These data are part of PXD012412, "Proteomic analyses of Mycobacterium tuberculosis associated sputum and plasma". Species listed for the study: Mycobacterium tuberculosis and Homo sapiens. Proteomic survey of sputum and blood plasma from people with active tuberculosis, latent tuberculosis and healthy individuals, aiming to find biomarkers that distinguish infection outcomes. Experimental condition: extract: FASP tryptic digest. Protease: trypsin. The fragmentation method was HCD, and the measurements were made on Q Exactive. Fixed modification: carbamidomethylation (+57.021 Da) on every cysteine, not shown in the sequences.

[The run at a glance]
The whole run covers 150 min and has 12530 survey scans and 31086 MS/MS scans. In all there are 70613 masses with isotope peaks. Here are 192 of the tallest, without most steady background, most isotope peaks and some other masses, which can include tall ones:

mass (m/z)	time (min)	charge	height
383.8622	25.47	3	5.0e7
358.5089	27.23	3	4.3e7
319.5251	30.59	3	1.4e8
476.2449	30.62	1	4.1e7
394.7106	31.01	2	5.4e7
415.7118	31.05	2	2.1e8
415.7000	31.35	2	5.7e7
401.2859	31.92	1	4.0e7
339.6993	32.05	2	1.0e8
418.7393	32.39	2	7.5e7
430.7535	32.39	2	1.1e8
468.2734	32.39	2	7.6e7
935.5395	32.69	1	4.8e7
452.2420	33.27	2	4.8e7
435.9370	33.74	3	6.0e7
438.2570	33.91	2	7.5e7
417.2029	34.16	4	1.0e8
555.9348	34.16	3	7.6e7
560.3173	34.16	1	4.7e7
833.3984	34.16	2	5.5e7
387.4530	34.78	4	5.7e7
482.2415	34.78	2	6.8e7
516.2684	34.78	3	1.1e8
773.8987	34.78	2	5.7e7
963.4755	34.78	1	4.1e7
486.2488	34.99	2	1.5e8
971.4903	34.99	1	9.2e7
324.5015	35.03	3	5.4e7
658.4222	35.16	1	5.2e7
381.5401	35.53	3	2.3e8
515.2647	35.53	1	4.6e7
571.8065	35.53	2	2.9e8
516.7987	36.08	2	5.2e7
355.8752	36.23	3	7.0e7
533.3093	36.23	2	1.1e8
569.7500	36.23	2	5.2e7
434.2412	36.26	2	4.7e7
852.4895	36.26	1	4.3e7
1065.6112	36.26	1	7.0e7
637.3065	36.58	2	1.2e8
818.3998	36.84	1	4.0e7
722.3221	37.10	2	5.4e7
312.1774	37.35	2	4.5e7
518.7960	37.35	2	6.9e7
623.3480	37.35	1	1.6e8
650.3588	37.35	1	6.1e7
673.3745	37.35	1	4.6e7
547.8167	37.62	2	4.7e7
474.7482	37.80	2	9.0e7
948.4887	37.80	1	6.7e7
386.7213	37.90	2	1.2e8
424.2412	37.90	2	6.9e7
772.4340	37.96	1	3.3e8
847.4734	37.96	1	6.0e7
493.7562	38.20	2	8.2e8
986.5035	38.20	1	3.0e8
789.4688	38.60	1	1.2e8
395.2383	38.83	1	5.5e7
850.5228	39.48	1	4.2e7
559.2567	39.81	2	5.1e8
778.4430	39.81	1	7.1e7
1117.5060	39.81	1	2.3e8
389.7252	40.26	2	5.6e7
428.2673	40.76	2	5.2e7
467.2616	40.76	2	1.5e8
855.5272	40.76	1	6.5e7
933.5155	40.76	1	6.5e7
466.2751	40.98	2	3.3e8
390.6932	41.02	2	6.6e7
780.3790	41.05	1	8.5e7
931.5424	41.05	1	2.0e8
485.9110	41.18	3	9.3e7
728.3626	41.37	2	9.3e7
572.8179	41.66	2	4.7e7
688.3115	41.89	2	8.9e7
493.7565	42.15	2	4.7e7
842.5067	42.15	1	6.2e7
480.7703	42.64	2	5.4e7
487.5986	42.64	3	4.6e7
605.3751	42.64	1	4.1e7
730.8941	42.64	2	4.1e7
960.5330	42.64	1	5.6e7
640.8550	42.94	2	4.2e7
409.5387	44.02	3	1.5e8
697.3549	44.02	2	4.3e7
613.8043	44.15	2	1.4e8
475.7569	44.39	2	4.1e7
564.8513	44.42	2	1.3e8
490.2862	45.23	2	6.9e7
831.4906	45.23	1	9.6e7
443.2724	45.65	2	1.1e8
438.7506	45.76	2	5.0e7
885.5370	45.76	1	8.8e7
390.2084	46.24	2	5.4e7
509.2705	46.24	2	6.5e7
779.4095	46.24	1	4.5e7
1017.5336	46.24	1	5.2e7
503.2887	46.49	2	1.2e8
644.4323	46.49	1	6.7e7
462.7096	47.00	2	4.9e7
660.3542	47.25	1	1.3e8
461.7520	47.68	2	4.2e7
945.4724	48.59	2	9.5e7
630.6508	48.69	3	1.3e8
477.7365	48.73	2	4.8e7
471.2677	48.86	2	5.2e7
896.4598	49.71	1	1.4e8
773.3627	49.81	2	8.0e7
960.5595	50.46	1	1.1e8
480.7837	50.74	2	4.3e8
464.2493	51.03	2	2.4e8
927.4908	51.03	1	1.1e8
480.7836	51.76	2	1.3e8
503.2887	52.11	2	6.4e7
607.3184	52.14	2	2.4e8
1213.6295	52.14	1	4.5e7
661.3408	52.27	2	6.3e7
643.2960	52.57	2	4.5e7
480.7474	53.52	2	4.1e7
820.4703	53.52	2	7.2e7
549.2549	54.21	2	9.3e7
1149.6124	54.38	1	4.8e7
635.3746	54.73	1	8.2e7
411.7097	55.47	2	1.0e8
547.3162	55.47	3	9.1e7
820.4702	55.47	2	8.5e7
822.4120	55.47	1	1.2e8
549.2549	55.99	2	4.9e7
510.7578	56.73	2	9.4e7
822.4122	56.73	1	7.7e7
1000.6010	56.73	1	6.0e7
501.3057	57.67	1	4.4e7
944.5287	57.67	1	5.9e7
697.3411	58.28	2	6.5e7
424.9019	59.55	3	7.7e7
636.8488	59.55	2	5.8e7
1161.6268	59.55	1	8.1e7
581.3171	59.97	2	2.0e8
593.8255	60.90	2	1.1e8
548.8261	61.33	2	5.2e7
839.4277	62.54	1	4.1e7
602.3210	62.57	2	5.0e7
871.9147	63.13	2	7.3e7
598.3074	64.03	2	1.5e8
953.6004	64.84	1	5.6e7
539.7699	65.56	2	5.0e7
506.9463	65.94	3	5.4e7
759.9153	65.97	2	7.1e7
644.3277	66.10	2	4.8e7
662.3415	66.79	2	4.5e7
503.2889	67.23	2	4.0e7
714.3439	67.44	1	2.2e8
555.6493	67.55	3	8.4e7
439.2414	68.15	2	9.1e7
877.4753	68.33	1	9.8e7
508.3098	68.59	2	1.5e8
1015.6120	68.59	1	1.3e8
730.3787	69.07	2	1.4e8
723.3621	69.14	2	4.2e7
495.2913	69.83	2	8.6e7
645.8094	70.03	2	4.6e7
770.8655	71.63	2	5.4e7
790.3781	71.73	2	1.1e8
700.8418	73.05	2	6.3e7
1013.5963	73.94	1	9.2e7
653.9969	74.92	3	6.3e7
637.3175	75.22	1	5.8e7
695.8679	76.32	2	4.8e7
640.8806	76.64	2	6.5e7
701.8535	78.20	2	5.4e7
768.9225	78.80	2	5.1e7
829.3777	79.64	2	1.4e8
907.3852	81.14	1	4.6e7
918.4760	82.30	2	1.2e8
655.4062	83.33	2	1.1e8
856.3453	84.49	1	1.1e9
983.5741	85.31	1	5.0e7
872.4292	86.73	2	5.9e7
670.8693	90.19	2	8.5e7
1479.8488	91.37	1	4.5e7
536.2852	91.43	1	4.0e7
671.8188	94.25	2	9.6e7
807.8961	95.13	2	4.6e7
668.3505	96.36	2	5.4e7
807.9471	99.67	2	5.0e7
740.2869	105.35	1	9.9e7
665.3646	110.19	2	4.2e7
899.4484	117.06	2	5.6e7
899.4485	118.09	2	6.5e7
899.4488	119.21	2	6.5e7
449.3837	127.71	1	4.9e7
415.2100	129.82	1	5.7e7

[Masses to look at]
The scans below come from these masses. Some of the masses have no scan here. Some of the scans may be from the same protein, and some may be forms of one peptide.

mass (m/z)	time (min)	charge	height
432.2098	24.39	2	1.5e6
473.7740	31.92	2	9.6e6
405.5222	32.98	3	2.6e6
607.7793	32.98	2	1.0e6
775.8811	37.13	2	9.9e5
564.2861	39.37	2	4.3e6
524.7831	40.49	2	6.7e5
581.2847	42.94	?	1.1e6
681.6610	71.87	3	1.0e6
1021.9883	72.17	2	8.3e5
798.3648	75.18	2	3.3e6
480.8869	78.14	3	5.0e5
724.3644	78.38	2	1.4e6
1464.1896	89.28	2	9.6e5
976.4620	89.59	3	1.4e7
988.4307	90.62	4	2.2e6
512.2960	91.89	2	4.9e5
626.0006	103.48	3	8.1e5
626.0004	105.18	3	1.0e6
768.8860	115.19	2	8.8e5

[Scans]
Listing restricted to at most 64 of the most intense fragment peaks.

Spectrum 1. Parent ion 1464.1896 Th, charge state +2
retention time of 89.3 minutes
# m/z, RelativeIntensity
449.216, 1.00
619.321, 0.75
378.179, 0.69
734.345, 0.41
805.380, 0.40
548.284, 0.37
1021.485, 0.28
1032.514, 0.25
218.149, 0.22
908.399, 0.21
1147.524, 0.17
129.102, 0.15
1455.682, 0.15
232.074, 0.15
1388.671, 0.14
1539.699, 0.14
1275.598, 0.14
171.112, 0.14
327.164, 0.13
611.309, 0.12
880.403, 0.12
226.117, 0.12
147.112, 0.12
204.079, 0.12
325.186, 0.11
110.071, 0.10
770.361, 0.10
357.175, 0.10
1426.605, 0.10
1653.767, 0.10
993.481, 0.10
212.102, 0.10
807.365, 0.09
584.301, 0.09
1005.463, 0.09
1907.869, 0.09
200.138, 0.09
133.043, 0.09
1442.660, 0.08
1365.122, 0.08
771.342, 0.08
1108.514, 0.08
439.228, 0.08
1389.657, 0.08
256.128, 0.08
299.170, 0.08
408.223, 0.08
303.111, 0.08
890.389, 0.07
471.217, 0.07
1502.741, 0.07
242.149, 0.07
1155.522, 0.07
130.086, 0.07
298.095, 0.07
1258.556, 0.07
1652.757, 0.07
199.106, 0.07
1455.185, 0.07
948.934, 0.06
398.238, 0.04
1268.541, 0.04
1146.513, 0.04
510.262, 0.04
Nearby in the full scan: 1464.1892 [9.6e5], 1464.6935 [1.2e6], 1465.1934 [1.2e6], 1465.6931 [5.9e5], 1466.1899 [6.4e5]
Possible identities:
  TPGAVNACHLSCSALLQDNIADAVACAK	99%
Fragment annotation: 449.22 y4, 619.32 y6, 378.18 y3, 734.35 y7, 805.38 y8, 548.28 y5, 1021.49 b10, 1032.51 y10, 218.15 y2, 908.40 b9, 1147.52 y11, 129.10 y1-H2O, 1455.68 precursor-NH3++, 232.07 internal AC, 1388.67 y13, 1539.70 b15, 1275.60 y12, 171.11 a2, 327.16 b4, 611.31 b7, 880.40 a9, 226.12 internal PGA, 147.11 y1, 204.08 internal AC-CO, 325.19 internal PGAV, 110.07 imm H, 770.36 b15++, 357.18 internal LQD, 1426.61 b14, 1653.77 b16 iso1, 1005.46 b19++, 200.14 y2-H2O, 133.04 imm C(cam), 1365.12 y26++, 771.34 b8, 1108.51 b11, 439.23 internal PGAVN, 256.13 b3, 299.17 a4, 408.22 b5-H2O, 303.11 internal ACA, 890.39 b9-H2O, 471.22 internal LQDN, 242.15 internal LQ, 130.09 y1-NH3, 298.10 internal CH, 1258.56 y12-NH3, 1652.76 b16, 199.11 b2, 1455.19 precursor-H2O++, 1268.54 b12, 1146.51 b22-NH3++, 510.26 internal PGAVNA

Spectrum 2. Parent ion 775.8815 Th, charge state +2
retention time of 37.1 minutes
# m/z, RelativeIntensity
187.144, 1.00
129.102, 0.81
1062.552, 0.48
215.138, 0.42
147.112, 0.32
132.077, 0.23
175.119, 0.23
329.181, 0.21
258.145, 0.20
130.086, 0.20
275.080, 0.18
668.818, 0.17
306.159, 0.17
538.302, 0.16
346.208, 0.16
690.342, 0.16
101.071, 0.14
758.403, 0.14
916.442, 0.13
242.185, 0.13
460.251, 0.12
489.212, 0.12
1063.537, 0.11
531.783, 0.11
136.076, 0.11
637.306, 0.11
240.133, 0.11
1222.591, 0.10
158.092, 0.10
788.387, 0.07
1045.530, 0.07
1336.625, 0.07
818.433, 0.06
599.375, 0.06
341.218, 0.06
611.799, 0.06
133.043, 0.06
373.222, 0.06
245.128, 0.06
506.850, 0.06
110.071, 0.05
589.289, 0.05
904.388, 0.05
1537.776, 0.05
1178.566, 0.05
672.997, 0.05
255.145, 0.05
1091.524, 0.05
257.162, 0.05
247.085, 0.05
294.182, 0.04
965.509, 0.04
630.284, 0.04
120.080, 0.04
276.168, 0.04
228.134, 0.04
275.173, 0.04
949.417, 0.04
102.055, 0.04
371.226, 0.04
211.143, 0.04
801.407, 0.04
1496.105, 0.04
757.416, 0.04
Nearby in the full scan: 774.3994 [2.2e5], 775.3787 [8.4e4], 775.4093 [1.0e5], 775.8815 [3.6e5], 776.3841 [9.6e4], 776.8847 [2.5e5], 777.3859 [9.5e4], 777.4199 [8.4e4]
Possible identities:
  TINCPFKTENAQK	99%
Fragment annotation: 187.14 a2, 129.10 y1-H2O, 1062.55 y9, 215.14 b2, 147.11 y1, 329.18 b3, 258.15 y2-NH3, 130.09 y1-NH3, 275.08 internal NC, 668.82 y11++, 346.21 y3, 690.34 y6, 101.07 imm Q, 460.25 y4, 489.21 b4, 531.78 y9++, 1222.59 y10, 1045.53 y9-NH3, 1336.63 y11, 818.43 y7, 611.80 y10++, 133.04 imm C(cam), 373.22 internal PFK, 245.13 internal PF, 589.29 y5, 1091.52 b9, 257.16 y2-H2O, 247.09 internal NC-CO, 965.51 y8, 630.28 b11-NH3++, 120.08 imm F, 276.17 internal FK, 228.13 internal IN, 275.17 y2, 102.06 imm E, 801.41 y7-NH3

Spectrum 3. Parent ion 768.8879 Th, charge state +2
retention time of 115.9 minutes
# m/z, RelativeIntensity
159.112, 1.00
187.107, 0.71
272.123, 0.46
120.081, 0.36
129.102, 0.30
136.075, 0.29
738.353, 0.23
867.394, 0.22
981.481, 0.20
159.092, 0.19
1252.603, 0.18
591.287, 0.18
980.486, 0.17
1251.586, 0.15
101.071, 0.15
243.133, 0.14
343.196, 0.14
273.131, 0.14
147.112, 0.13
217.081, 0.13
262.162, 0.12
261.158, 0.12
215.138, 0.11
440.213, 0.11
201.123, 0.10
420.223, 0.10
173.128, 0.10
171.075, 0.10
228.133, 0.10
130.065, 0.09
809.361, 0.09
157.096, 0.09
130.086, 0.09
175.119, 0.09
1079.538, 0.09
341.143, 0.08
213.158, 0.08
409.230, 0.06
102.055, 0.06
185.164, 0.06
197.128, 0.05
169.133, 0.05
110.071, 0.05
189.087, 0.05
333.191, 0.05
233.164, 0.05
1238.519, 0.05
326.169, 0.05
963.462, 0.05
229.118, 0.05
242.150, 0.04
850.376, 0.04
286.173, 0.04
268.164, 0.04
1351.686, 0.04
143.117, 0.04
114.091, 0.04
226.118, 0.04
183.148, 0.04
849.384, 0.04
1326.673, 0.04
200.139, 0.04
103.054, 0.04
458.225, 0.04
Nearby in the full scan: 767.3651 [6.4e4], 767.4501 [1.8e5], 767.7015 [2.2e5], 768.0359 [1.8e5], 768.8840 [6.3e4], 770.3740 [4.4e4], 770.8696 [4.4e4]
Possible identities:
  SVVGDVLEFGNSWK	99%
Fragment annotation: 159.11 a2, 187.11 b2, 272.12 internal VGD, 120.08 imm F, 129.10 y1-H2O, 738.35 y6, 867.39 y7, 981.48 y8 iso1, 159.09 imm W, 591.29 y5, 980.49 y8, 1251.59 y11, 243.13 internal LE, 343.20 b4, 147.11 y1, 215.14 internal LE-CO, 440.21 b5-H2O, 420.22 y3, 157.10 internal VG, 130.09 y1-NH3, 1079.54 y9, 213.16 internal VL, 102.06 imm E, 185.16 internal VL-CO, 333.19 y2, 963.46 y8-NH3, 850.38 y7-NH3, 286.17 b3, 268.16 b3-H2O, 849.38 y7-H2O, 458.23 b5

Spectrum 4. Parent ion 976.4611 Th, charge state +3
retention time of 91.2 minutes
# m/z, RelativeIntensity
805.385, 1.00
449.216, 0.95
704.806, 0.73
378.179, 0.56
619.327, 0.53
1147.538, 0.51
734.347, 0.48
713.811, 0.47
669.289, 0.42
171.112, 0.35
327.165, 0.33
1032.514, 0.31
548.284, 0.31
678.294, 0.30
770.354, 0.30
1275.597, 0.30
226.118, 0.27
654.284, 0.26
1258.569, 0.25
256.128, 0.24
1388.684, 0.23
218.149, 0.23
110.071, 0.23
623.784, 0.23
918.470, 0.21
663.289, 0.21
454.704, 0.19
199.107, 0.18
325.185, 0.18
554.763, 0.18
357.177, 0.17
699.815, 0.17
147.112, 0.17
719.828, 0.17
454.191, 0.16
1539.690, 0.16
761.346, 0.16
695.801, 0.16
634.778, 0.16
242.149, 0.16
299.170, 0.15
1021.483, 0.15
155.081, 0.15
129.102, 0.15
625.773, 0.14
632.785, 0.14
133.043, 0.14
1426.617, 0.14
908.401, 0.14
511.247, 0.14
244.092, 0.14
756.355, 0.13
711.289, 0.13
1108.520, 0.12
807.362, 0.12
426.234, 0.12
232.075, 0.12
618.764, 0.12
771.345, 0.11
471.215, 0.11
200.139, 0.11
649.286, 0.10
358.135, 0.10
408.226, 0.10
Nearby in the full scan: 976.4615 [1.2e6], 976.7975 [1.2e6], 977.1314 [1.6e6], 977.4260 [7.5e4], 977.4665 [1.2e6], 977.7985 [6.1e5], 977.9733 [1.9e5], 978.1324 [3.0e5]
Same neutral mass as scan 1, at another charge, but 2 min later. The peaks in common include scan 1's y5, y6, y7, y8, y10, y11, y12 and y13.
Possible identities:
  TPGAVNACHLSCSALLQDNIADAVACAK	99%
Fragment annotation: 805.39 y8, 449.22 y4, 704.81 b14-H2O++, 378.18 y3, 619.33 y6, 1147.54 y11, 734.35 y7, 713.81 b14++, 669.29 b13-H2O++, 171.11 a2, 327.17 b4, 1032.51 y10, 548.28 y5, 678.29 b13++, 770.35 b15++, 1275.60 y12, 226.12 internal PGA, 1258.57 y12-NH3, 256.13 b3, 1388.68 y13, 218.15 y2, 110.07 imm H, 918.47 y9, 454.70 b9++, 199.11 b2, 325.19 internal PGAV, 554.76 b11++, 357.18 internal LQD, 147.11 y1, 1539.69 b15, 761.35 b15-H2O++, 634.78 b12++, 242.15 internal LQ, 299.17 a4, 1021.48 b10, 155.08 internal PG, 129.10 y1-H2O, 625.77 b12-H2O++, 133.04 imm C(cam), 1426.62 b14, 908.40 b9, 511.25 b10++, 244.09 internal QD, 1108.52 b11, 426.23 b5, 232.08 internal AC, 771.35 b8, 200.14 y2-H2O, 358.14 internal QDN, 408.23 b5-H2O

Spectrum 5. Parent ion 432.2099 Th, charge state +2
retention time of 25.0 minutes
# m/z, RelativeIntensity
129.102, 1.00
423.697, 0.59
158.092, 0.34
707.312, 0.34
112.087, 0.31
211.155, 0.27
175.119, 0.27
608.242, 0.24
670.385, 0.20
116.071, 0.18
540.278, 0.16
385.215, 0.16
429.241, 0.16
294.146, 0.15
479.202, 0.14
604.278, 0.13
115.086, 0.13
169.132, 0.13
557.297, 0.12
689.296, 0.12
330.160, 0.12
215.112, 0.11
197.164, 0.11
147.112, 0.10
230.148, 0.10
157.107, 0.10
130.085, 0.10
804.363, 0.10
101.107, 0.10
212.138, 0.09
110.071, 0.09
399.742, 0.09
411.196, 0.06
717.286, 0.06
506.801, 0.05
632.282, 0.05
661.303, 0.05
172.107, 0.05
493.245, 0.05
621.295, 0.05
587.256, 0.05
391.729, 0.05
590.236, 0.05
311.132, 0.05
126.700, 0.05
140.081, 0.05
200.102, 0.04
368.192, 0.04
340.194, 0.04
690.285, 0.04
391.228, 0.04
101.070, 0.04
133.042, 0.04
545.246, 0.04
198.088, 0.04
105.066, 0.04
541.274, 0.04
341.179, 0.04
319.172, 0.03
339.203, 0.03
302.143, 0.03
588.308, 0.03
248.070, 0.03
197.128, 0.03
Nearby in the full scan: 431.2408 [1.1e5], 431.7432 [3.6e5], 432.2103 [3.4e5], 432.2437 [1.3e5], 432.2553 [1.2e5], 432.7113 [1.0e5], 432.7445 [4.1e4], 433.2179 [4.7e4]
Possible identities:
  RVECSGR	99%
Fragment annotation: 423.70 precursor-NH3++, 158.09 y1-NH3, 707.31 y6, 112.09 imm R-NH3, 175.12 y1, 608.24 y5, 385.22 b3, 479.20 y4, 689.30 b6, 215.11 y2-NH3, 157.11 y1-H2O, 632.28 b5, 661.30 a6, 590.24 y5-H2O, 368.19 b3-NH3, 690.29 y6-NH3, 133.04 imm C(cam), 545.25 b4, 319.17 y3, 302.14 y3-NH3

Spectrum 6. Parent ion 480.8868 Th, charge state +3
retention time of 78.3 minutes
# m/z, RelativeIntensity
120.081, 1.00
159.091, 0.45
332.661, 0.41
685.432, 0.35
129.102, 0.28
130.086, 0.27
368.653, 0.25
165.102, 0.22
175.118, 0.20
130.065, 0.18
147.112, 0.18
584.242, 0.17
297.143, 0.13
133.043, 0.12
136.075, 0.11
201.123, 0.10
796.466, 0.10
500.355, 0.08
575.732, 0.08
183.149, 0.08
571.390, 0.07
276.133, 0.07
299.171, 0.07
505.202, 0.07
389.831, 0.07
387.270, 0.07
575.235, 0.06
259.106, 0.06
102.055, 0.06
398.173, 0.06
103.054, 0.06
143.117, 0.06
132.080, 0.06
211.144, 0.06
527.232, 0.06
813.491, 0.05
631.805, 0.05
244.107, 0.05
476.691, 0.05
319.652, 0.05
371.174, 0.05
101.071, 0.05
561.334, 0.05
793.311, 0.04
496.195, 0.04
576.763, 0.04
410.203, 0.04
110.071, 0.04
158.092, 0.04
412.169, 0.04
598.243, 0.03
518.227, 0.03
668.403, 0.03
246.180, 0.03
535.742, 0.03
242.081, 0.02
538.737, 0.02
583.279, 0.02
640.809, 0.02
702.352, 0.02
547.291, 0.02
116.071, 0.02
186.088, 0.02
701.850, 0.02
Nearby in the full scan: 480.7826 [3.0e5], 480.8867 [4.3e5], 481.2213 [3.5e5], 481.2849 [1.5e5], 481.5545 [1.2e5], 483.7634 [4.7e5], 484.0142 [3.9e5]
Possible identities:
  CPLLVDSEGWVK with a calcium ion in place of two protons (+37.947 Da); the site is not settled	40%
Fragment annotation: 159.09 imm W, 129.10 y1-H2O, 130.09 y1-NH3, 147.11 y1, 133.04 a1, 102.06 imm E, 527.23 y9-NH3++, 631.81 y11-H2O++, 371.17 b3, 246.18 y2, 535.74 y9++, 583.28 y10-H2O++, 640.81 y11++

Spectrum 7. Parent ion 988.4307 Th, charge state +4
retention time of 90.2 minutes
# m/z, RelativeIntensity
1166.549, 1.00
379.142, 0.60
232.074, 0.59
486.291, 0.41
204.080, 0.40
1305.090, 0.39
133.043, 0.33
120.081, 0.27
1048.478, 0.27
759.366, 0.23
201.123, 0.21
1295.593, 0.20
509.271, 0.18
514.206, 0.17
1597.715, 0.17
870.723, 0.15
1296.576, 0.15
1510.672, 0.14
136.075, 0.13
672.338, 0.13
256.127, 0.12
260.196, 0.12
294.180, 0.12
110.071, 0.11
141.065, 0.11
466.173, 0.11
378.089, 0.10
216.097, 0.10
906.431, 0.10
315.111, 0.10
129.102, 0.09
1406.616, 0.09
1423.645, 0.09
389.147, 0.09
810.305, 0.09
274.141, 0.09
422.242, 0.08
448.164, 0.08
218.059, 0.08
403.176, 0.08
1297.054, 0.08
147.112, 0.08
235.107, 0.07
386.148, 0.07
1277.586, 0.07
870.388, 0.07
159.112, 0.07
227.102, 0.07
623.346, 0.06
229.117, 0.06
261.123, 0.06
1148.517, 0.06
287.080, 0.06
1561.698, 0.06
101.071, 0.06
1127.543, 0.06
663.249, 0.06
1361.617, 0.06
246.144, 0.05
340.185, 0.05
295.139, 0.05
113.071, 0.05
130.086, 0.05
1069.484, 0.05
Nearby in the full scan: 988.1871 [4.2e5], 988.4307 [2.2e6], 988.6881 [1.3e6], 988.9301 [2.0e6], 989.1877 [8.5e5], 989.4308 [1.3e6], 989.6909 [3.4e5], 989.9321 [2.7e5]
Possible identities:
  DLCGCYSVSSVLPGCAQPWNHGETFTCTAAHPELK picked at isotope +1	65%
  DLCGCYSVSSVLPGCAQ(+0.98)PWNHGETFTCTAAHPELK	5%
A deamidated peptide is hard to tell from a heavier isotope of the unmodified one.
Fragment annotation (top candidate): 486.29 y4, 1305.09 y23++, 133.04 imm C(cam), 120.08 imm F, 1048.48 y18++, 201.12 a2, 514.21 internal PGCAQ, 870.72 y23+++ iso1, 1296.58 y23-NH3++, 136.08 imm Y, 260.20 y2, 110.07 imm H, 378.09 internal CGC, 315.11 internal PGC, 129.10 y1-H2O, 389.15 b3, 147.11 y1, 386.15 internal PGCA, 870.39 y23+++, 623.35 y5, 229.12 b2, 101.07 imm Q, 1127.54 y10, 1361.62 y24++, 340.19 internal PEL, 130.09 y1-NH3

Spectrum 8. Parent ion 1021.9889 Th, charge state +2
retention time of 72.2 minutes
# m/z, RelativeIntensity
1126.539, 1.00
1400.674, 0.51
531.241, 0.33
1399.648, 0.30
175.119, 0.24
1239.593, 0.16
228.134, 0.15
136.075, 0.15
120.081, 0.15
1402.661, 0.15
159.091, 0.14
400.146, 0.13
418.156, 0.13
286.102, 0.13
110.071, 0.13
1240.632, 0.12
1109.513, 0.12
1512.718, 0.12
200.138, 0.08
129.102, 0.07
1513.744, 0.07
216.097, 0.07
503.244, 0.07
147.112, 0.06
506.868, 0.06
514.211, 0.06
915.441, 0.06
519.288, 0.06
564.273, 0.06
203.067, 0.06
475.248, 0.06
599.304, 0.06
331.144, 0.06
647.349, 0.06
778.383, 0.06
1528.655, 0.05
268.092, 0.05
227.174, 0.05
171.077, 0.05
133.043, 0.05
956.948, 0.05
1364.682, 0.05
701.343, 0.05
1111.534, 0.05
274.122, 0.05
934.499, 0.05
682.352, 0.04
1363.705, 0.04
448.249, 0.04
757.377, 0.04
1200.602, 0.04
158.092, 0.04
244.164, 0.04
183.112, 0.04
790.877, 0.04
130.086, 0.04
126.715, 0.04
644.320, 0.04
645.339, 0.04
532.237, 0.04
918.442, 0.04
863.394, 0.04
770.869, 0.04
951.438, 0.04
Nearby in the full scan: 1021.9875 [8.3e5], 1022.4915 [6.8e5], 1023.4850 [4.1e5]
Possible identities:
  DSTNLLCLPNHMQASVSR	99%
Fragment annotation: 1126.54 y10, 531.24 b5, 1399.65 y12, 175.12 y1, 228.13 internal NL, 400.15 b4-H2O, 418.16 b4, 286.10 b3-H2O, 110.07 imm H, 1109.51 y10-NH3, 1512.72 y13, 200.14 internal NL-CO, 216.10 internal TN, 503.24 a5, 514.21 b5-NH3, 915.44 y8, 519.29 y5, 203.07 b2, 331.14 internal MQA, 647.35 y6, 778.38 y7, 227.17 internal LL, 133.04 imm C(cam), 274.12 internal LC, 448.25 y4, 158.09 y1-NH3, 644.32 b6

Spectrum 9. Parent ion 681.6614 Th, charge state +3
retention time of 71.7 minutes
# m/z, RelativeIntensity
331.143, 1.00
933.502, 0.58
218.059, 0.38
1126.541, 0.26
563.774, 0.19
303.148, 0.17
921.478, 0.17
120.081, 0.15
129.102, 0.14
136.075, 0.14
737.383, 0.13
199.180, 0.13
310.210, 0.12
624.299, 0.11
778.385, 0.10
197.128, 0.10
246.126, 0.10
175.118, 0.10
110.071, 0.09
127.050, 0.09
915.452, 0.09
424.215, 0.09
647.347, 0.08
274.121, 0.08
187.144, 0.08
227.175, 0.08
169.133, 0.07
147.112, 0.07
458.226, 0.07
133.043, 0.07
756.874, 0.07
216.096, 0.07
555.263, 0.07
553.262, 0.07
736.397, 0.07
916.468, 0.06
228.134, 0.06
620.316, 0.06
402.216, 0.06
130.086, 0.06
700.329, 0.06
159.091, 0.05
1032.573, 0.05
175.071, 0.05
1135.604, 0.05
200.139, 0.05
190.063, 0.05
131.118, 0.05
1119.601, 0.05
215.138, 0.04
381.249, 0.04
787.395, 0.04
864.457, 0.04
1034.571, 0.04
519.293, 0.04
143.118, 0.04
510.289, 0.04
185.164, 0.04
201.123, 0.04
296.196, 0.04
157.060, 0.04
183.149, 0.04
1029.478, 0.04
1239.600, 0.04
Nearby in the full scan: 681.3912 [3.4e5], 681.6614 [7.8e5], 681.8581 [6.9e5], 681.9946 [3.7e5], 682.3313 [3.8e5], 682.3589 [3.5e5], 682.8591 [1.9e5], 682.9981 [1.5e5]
Same neutral mass as scan 8, at another charge. Recurring here: scan 8's y1, y5, y6, y7, y8 and y10.
Possible identities:
  DSTNLLCLPNHMQASVSR	99%
Fragment annotation: 331.14 internal MQA, 1126.54 y10, 563.77 y10++, 624.30 b11-H2O++, 778.39 y7, 175.12 y1, 110.07 imm H, 915.45 y8, 647.35 y6, 458.23 y8++, 133.04 imm C(cam), 756.87 y13++, 555.26 y10-NH3++, 620.32 y11++, 700.33 y12++, 175.07 a2, 519.29 y5

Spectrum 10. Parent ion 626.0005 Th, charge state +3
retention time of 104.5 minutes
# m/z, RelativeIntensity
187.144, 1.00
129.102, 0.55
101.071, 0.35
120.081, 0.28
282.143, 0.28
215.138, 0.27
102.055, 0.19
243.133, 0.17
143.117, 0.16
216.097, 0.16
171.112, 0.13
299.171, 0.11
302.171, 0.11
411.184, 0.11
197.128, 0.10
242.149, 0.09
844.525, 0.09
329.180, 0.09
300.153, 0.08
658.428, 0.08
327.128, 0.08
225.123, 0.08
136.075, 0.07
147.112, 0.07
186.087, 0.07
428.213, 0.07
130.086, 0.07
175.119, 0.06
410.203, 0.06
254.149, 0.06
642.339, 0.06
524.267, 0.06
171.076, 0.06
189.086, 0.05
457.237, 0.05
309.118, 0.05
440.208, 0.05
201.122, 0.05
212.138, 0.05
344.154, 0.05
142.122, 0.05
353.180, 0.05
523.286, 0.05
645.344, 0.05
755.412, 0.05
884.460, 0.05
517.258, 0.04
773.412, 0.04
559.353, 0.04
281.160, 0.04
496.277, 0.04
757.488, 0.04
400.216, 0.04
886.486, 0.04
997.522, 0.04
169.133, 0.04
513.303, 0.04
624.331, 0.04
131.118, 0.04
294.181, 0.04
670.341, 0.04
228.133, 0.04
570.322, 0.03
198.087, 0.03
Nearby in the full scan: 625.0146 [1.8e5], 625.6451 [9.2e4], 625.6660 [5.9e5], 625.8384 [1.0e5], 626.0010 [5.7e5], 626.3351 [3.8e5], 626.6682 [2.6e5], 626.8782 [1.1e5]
Possible identities: none found

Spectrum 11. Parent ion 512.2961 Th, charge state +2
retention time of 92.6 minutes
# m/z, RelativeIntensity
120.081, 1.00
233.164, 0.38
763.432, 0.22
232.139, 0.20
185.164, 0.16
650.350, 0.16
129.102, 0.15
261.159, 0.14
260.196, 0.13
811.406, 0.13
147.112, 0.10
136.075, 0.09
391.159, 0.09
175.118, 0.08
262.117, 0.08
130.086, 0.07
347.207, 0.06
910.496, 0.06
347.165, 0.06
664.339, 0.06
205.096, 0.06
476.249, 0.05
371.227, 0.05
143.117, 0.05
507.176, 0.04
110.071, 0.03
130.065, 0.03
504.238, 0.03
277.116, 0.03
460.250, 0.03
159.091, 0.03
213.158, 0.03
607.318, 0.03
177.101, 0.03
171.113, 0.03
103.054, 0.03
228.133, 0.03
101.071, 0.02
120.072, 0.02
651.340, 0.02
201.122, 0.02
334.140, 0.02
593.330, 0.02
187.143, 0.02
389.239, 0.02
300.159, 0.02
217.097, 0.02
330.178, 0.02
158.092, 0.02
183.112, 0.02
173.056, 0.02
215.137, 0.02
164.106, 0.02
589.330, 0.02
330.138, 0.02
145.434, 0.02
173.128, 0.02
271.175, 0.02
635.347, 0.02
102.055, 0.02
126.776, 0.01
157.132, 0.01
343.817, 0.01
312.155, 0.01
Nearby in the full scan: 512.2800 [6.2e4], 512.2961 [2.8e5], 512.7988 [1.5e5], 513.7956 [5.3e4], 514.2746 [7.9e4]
Possible identities:
  IFLGGFELK	99%
Fragment annotation: 120.08 imm F, 233.16 a2, 763.43 y7, 650.35 y6, 129.10 y1-H2O, 261.16 b2, 260.20 y2, 147.11 y1, 391.16 internal GGFE, 262.12 internal GGF, 130.09 y1-NH3, 910.50 y8, 205.10 internal GF, 371.23 y3-H2O, 143.12 internal LG-CO, 277.12 internal FE, 177.10 internal GF-CO, 171.11 internal LG, 228.13 internal LGG, 334.14 internal GFE, 593.33 y5, 389.24 y3, 635.35 b6, 102.06 imm E

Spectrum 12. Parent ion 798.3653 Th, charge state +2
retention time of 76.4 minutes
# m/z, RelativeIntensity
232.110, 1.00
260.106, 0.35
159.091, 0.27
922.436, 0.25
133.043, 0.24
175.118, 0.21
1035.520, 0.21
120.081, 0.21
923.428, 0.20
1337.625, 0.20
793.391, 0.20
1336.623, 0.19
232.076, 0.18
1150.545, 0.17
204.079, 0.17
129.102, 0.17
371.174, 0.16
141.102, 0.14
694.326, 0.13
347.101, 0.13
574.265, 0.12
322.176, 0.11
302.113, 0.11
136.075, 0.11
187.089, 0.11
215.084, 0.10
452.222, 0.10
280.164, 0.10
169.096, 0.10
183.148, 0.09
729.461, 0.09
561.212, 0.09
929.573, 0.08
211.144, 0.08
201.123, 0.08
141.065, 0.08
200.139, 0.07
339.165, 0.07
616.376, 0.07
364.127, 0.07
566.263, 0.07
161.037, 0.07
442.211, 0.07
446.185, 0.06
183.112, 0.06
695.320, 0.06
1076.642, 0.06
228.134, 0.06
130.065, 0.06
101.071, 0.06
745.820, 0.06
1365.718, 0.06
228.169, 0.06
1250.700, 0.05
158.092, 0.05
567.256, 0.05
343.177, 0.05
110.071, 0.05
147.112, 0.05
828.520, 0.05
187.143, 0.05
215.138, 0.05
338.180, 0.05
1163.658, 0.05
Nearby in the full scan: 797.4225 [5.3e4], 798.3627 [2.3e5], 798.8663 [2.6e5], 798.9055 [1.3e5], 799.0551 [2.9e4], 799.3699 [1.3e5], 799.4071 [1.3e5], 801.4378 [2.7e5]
Possible identities:
  CVWDIEVQNNYR	99%
Fragment annotation: 232.11 a2, 260.11 b2, 159.09 imm W, 922.44 y7, 133.04 a1, 175.12 y1, 1035.52 y8, 1337.63 y10 iso1, 793.39 y6, 1336.62 y10, 1150.55 y9, 694.33 y5, 302.11 internal WD, 136.08 imm Y, 452.22 y3, 561.21 b4, 200.14 internal VQ-CO, 566.26 y4, 446.19 b3, 228.13 internal VQ, 101.07 imm Q, 158.09 y1-NH3, 567.26 y9-NH3++, 338.18 y2
Probably co-isolated: CADSSFTVLAELRK (2+), giving 147.11 y1, 232.08 b2, 347.10 b3, 616.38 y5, 729.46 y6, 929.57 y8, 1076.64 y9, 1250.70 y11

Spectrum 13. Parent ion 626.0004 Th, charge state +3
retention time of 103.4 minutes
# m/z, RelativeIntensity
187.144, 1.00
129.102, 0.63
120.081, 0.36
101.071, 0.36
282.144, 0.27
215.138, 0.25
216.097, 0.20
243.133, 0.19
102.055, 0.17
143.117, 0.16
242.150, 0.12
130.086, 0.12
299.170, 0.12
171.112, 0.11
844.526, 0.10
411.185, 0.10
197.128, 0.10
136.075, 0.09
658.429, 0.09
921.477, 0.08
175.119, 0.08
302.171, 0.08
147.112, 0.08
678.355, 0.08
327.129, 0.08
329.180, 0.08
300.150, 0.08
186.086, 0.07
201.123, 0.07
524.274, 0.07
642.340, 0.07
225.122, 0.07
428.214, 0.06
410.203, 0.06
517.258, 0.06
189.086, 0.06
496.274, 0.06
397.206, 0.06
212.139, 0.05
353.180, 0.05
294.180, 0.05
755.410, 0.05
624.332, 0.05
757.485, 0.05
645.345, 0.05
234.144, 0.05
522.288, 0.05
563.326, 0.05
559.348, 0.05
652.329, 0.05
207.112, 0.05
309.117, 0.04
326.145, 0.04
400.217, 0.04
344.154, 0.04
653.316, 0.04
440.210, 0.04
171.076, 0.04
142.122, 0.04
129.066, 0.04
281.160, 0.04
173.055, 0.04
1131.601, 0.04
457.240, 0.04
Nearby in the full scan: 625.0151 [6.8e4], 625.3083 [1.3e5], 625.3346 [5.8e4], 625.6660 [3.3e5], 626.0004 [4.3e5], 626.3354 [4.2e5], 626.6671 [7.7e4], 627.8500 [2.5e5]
Possible identities:
  VTLTCVAPLSGVDFQLR	35%
  TQLGVASIDLM(+15.99)LLDVDR picked at isotope +1	30%
The fragments do not clearly separate these candidates.
Fragment annotation (top candidate): 120.08 imm F, 101.07 imm Q, 921.48 y8, 175.12 y1, 678.36 y5, 201.12 b2, 563.33 y4

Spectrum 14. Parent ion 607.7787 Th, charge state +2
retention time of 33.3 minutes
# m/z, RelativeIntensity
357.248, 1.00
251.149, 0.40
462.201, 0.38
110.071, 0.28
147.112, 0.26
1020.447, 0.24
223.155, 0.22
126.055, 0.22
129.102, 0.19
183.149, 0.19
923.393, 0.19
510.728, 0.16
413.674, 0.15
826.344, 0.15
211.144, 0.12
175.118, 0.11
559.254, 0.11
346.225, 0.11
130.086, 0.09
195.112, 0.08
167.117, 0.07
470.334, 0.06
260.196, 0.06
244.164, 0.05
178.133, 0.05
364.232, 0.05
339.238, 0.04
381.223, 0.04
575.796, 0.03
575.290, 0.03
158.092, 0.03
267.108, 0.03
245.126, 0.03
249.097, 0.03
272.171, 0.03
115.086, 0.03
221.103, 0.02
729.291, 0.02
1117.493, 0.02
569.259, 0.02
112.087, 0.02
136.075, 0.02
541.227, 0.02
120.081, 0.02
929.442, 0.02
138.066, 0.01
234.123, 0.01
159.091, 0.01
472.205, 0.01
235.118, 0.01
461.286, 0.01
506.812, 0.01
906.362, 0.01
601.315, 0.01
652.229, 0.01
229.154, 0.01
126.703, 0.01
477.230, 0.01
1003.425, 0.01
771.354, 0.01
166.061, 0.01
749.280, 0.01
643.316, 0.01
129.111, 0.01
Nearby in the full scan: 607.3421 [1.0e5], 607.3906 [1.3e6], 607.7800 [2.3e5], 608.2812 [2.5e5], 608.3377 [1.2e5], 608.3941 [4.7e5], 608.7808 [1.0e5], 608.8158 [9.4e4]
Possible identities:
  PPPPPCCHPR	99%
Fragment annotation: 462.20 y7++, 110.07 imm H, 1020.45 y8, 923.39 y7, 510.73 y8++, 413.67 y6++, 826.34 y6, 175.12 y1, 559.25 y9++, 195.11 b2, 167.12 a2, 158.09 y1-NH3, 272.17 y2, 729.29 y5, 1117.49 y9, 569.26 y4, 112.09 imm R-NH3, 906.36 y7-NH3, 652.23 internal PPCCH, 1003.43 y8-NH3, 749.28 internal PPPCCH

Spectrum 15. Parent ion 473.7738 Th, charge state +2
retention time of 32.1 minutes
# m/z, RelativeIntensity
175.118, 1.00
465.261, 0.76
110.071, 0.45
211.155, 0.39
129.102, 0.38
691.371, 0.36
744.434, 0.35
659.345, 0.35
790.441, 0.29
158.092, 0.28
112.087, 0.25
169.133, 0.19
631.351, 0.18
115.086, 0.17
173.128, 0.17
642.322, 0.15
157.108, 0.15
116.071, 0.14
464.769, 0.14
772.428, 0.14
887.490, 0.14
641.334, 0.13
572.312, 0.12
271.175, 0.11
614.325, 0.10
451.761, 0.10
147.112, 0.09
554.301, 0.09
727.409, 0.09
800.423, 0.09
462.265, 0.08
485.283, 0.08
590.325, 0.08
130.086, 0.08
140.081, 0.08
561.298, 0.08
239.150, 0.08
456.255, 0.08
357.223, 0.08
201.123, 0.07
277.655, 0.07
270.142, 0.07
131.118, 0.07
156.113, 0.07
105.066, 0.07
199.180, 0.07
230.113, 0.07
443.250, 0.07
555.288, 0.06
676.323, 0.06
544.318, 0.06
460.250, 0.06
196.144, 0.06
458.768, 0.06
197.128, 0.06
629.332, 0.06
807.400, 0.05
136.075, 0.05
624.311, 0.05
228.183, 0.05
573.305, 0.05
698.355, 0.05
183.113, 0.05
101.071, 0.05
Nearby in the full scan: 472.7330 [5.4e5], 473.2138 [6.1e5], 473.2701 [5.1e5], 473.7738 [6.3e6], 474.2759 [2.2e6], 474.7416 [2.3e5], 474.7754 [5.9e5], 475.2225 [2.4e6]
Possible identities:
  RGALSSSLR	99%
Fragment annotation: 175.12 y1, 465.26 precursor-NH3++, 744.43 a8, 659.35 b7, 790.44 y8, 158.09 y1-NH3, 112.09 imm R-NH3, 631.35 a7, 173.13 internal LS-CO, 642.32 b7-NH3, 157.11 y1-H2O, 464.77 precursor-H2O++, 772.43 b8, 641.33 b7-H2O, 572.31 b6, 271.18 y2-NH3, 554.30 b6-H2O, 462.27 y4, 485.28 b5, 357.22 y3-H2O, 201.12 internal LS, 277.66 b6-H2O++, 555.29 b6-NH3, 544.32 a6, 183.11 internal LS-H2O

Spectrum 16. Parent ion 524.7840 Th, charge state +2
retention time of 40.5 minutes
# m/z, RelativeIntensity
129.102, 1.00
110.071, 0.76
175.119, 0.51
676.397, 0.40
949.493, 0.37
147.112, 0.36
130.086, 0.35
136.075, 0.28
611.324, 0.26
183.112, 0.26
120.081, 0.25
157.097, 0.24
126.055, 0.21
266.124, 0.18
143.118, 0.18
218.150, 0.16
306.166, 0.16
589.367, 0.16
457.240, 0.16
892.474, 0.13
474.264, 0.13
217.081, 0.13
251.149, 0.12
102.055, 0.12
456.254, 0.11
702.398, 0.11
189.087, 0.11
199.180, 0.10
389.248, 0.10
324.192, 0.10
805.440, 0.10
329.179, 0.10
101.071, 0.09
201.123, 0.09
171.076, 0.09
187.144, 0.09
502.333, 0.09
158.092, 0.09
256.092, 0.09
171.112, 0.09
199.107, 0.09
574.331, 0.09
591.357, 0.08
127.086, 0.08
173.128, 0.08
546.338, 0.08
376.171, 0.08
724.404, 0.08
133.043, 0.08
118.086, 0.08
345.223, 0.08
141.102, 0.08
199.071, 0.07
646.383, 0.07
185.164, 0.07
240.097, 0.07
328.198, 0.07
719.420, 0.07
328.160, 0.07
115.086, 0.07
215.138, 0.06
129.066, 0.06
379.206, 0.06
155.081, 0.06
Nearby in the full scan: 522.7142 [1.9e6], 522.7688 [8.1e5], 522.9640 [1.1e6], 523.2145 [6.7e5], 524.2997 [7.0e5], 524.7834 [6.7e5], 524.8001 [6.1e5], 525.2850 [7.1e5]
Possible identities:
  VGSESSLTLR	99%
Fragment annotation: 129.10 a2, 175.12 y1, 676.40 y6, 949.49 y9, 157.10 b2, 589.37 y5, 892.47 y8, 102.06 imm E, 389.25 y3, 805.44 y7, 502.33 y4, 158.09 y1-NH3

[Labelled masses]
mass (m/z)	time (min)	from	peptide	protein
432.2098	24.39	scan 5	RVECSGR	ITGB2
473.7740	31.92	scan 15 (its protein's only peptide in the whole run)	RGALSSSLR	IQSEC2 (rests on one peptide)
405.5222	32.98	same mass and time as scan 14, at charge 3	PPPPPCCHPR	Immunoglobulin alpha-2 heavy chain (P0DOX2) (or a close relative)
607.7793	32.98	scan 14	PPPPPCCHPR	Immunoglobulin alpha-2 heavy chain (P0DOX2) (or a close relative)
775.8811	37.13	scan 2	TINCPFKTENAQK	PIGR
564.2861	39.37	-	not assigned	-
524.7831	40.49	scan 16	VGSESSLTLR	DMBT1
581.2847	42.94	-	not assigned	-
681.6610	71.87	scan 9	DSTNLLCLPNHMQASVSR	DMBT1
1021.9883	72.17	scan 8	DSTNLLCLPNHMQASVSR	DMBT1
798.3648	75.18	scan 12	CVWDIEVQNNYR	DMBT1
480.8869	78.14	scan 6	CPLLVDSEGWVK with a calcium ion in place of two protons (+37.947 Da) (unlocalised) (only a guess)	PIGR, if the peptide is right
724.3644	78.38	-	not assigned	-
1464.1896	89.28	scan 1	TPGAVNACHLSCSALLQDNIADAVACAK	LYZ
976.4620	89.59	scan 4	TPGAVNACHLSCSALLQDNIADAVACAK	LYZ
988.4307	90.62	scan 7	DLCGCYSVSSVLPGCAQPWNHGETFTCTAAHPELK picked at isotope +1 (uncertain)	Immunoglobulin alpha-2 heavy chain (P0DOX2) (or a close relative), if the peptide is right
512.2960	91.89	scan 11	IFLGGFELK	MUC5AC
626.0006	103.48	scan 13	VTLTCVAPLSGVDFQLR (only a guess)	A1BG, if the peptide is right
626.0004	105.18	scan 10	not assigned	-
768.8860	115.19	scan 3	SVVGDVLEFGNSWK	MUC5AC

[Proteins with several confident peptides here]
- Scans 3 and 11: 2 peptides of Mucin-5AC (MUC5AC, P98088). These scans cover residues 966-974 and 1053-1066 of its 5654 residues.
- Scans 8, 9, 12 and 16: 3 peptides of Scavenger receptor cysteine-rich domain-containing protein DMBT1 (DMBT1, Q9UGM3). These scans cover residues 725-734, 2034-2045 and 2121-2138 of its 2413 residues.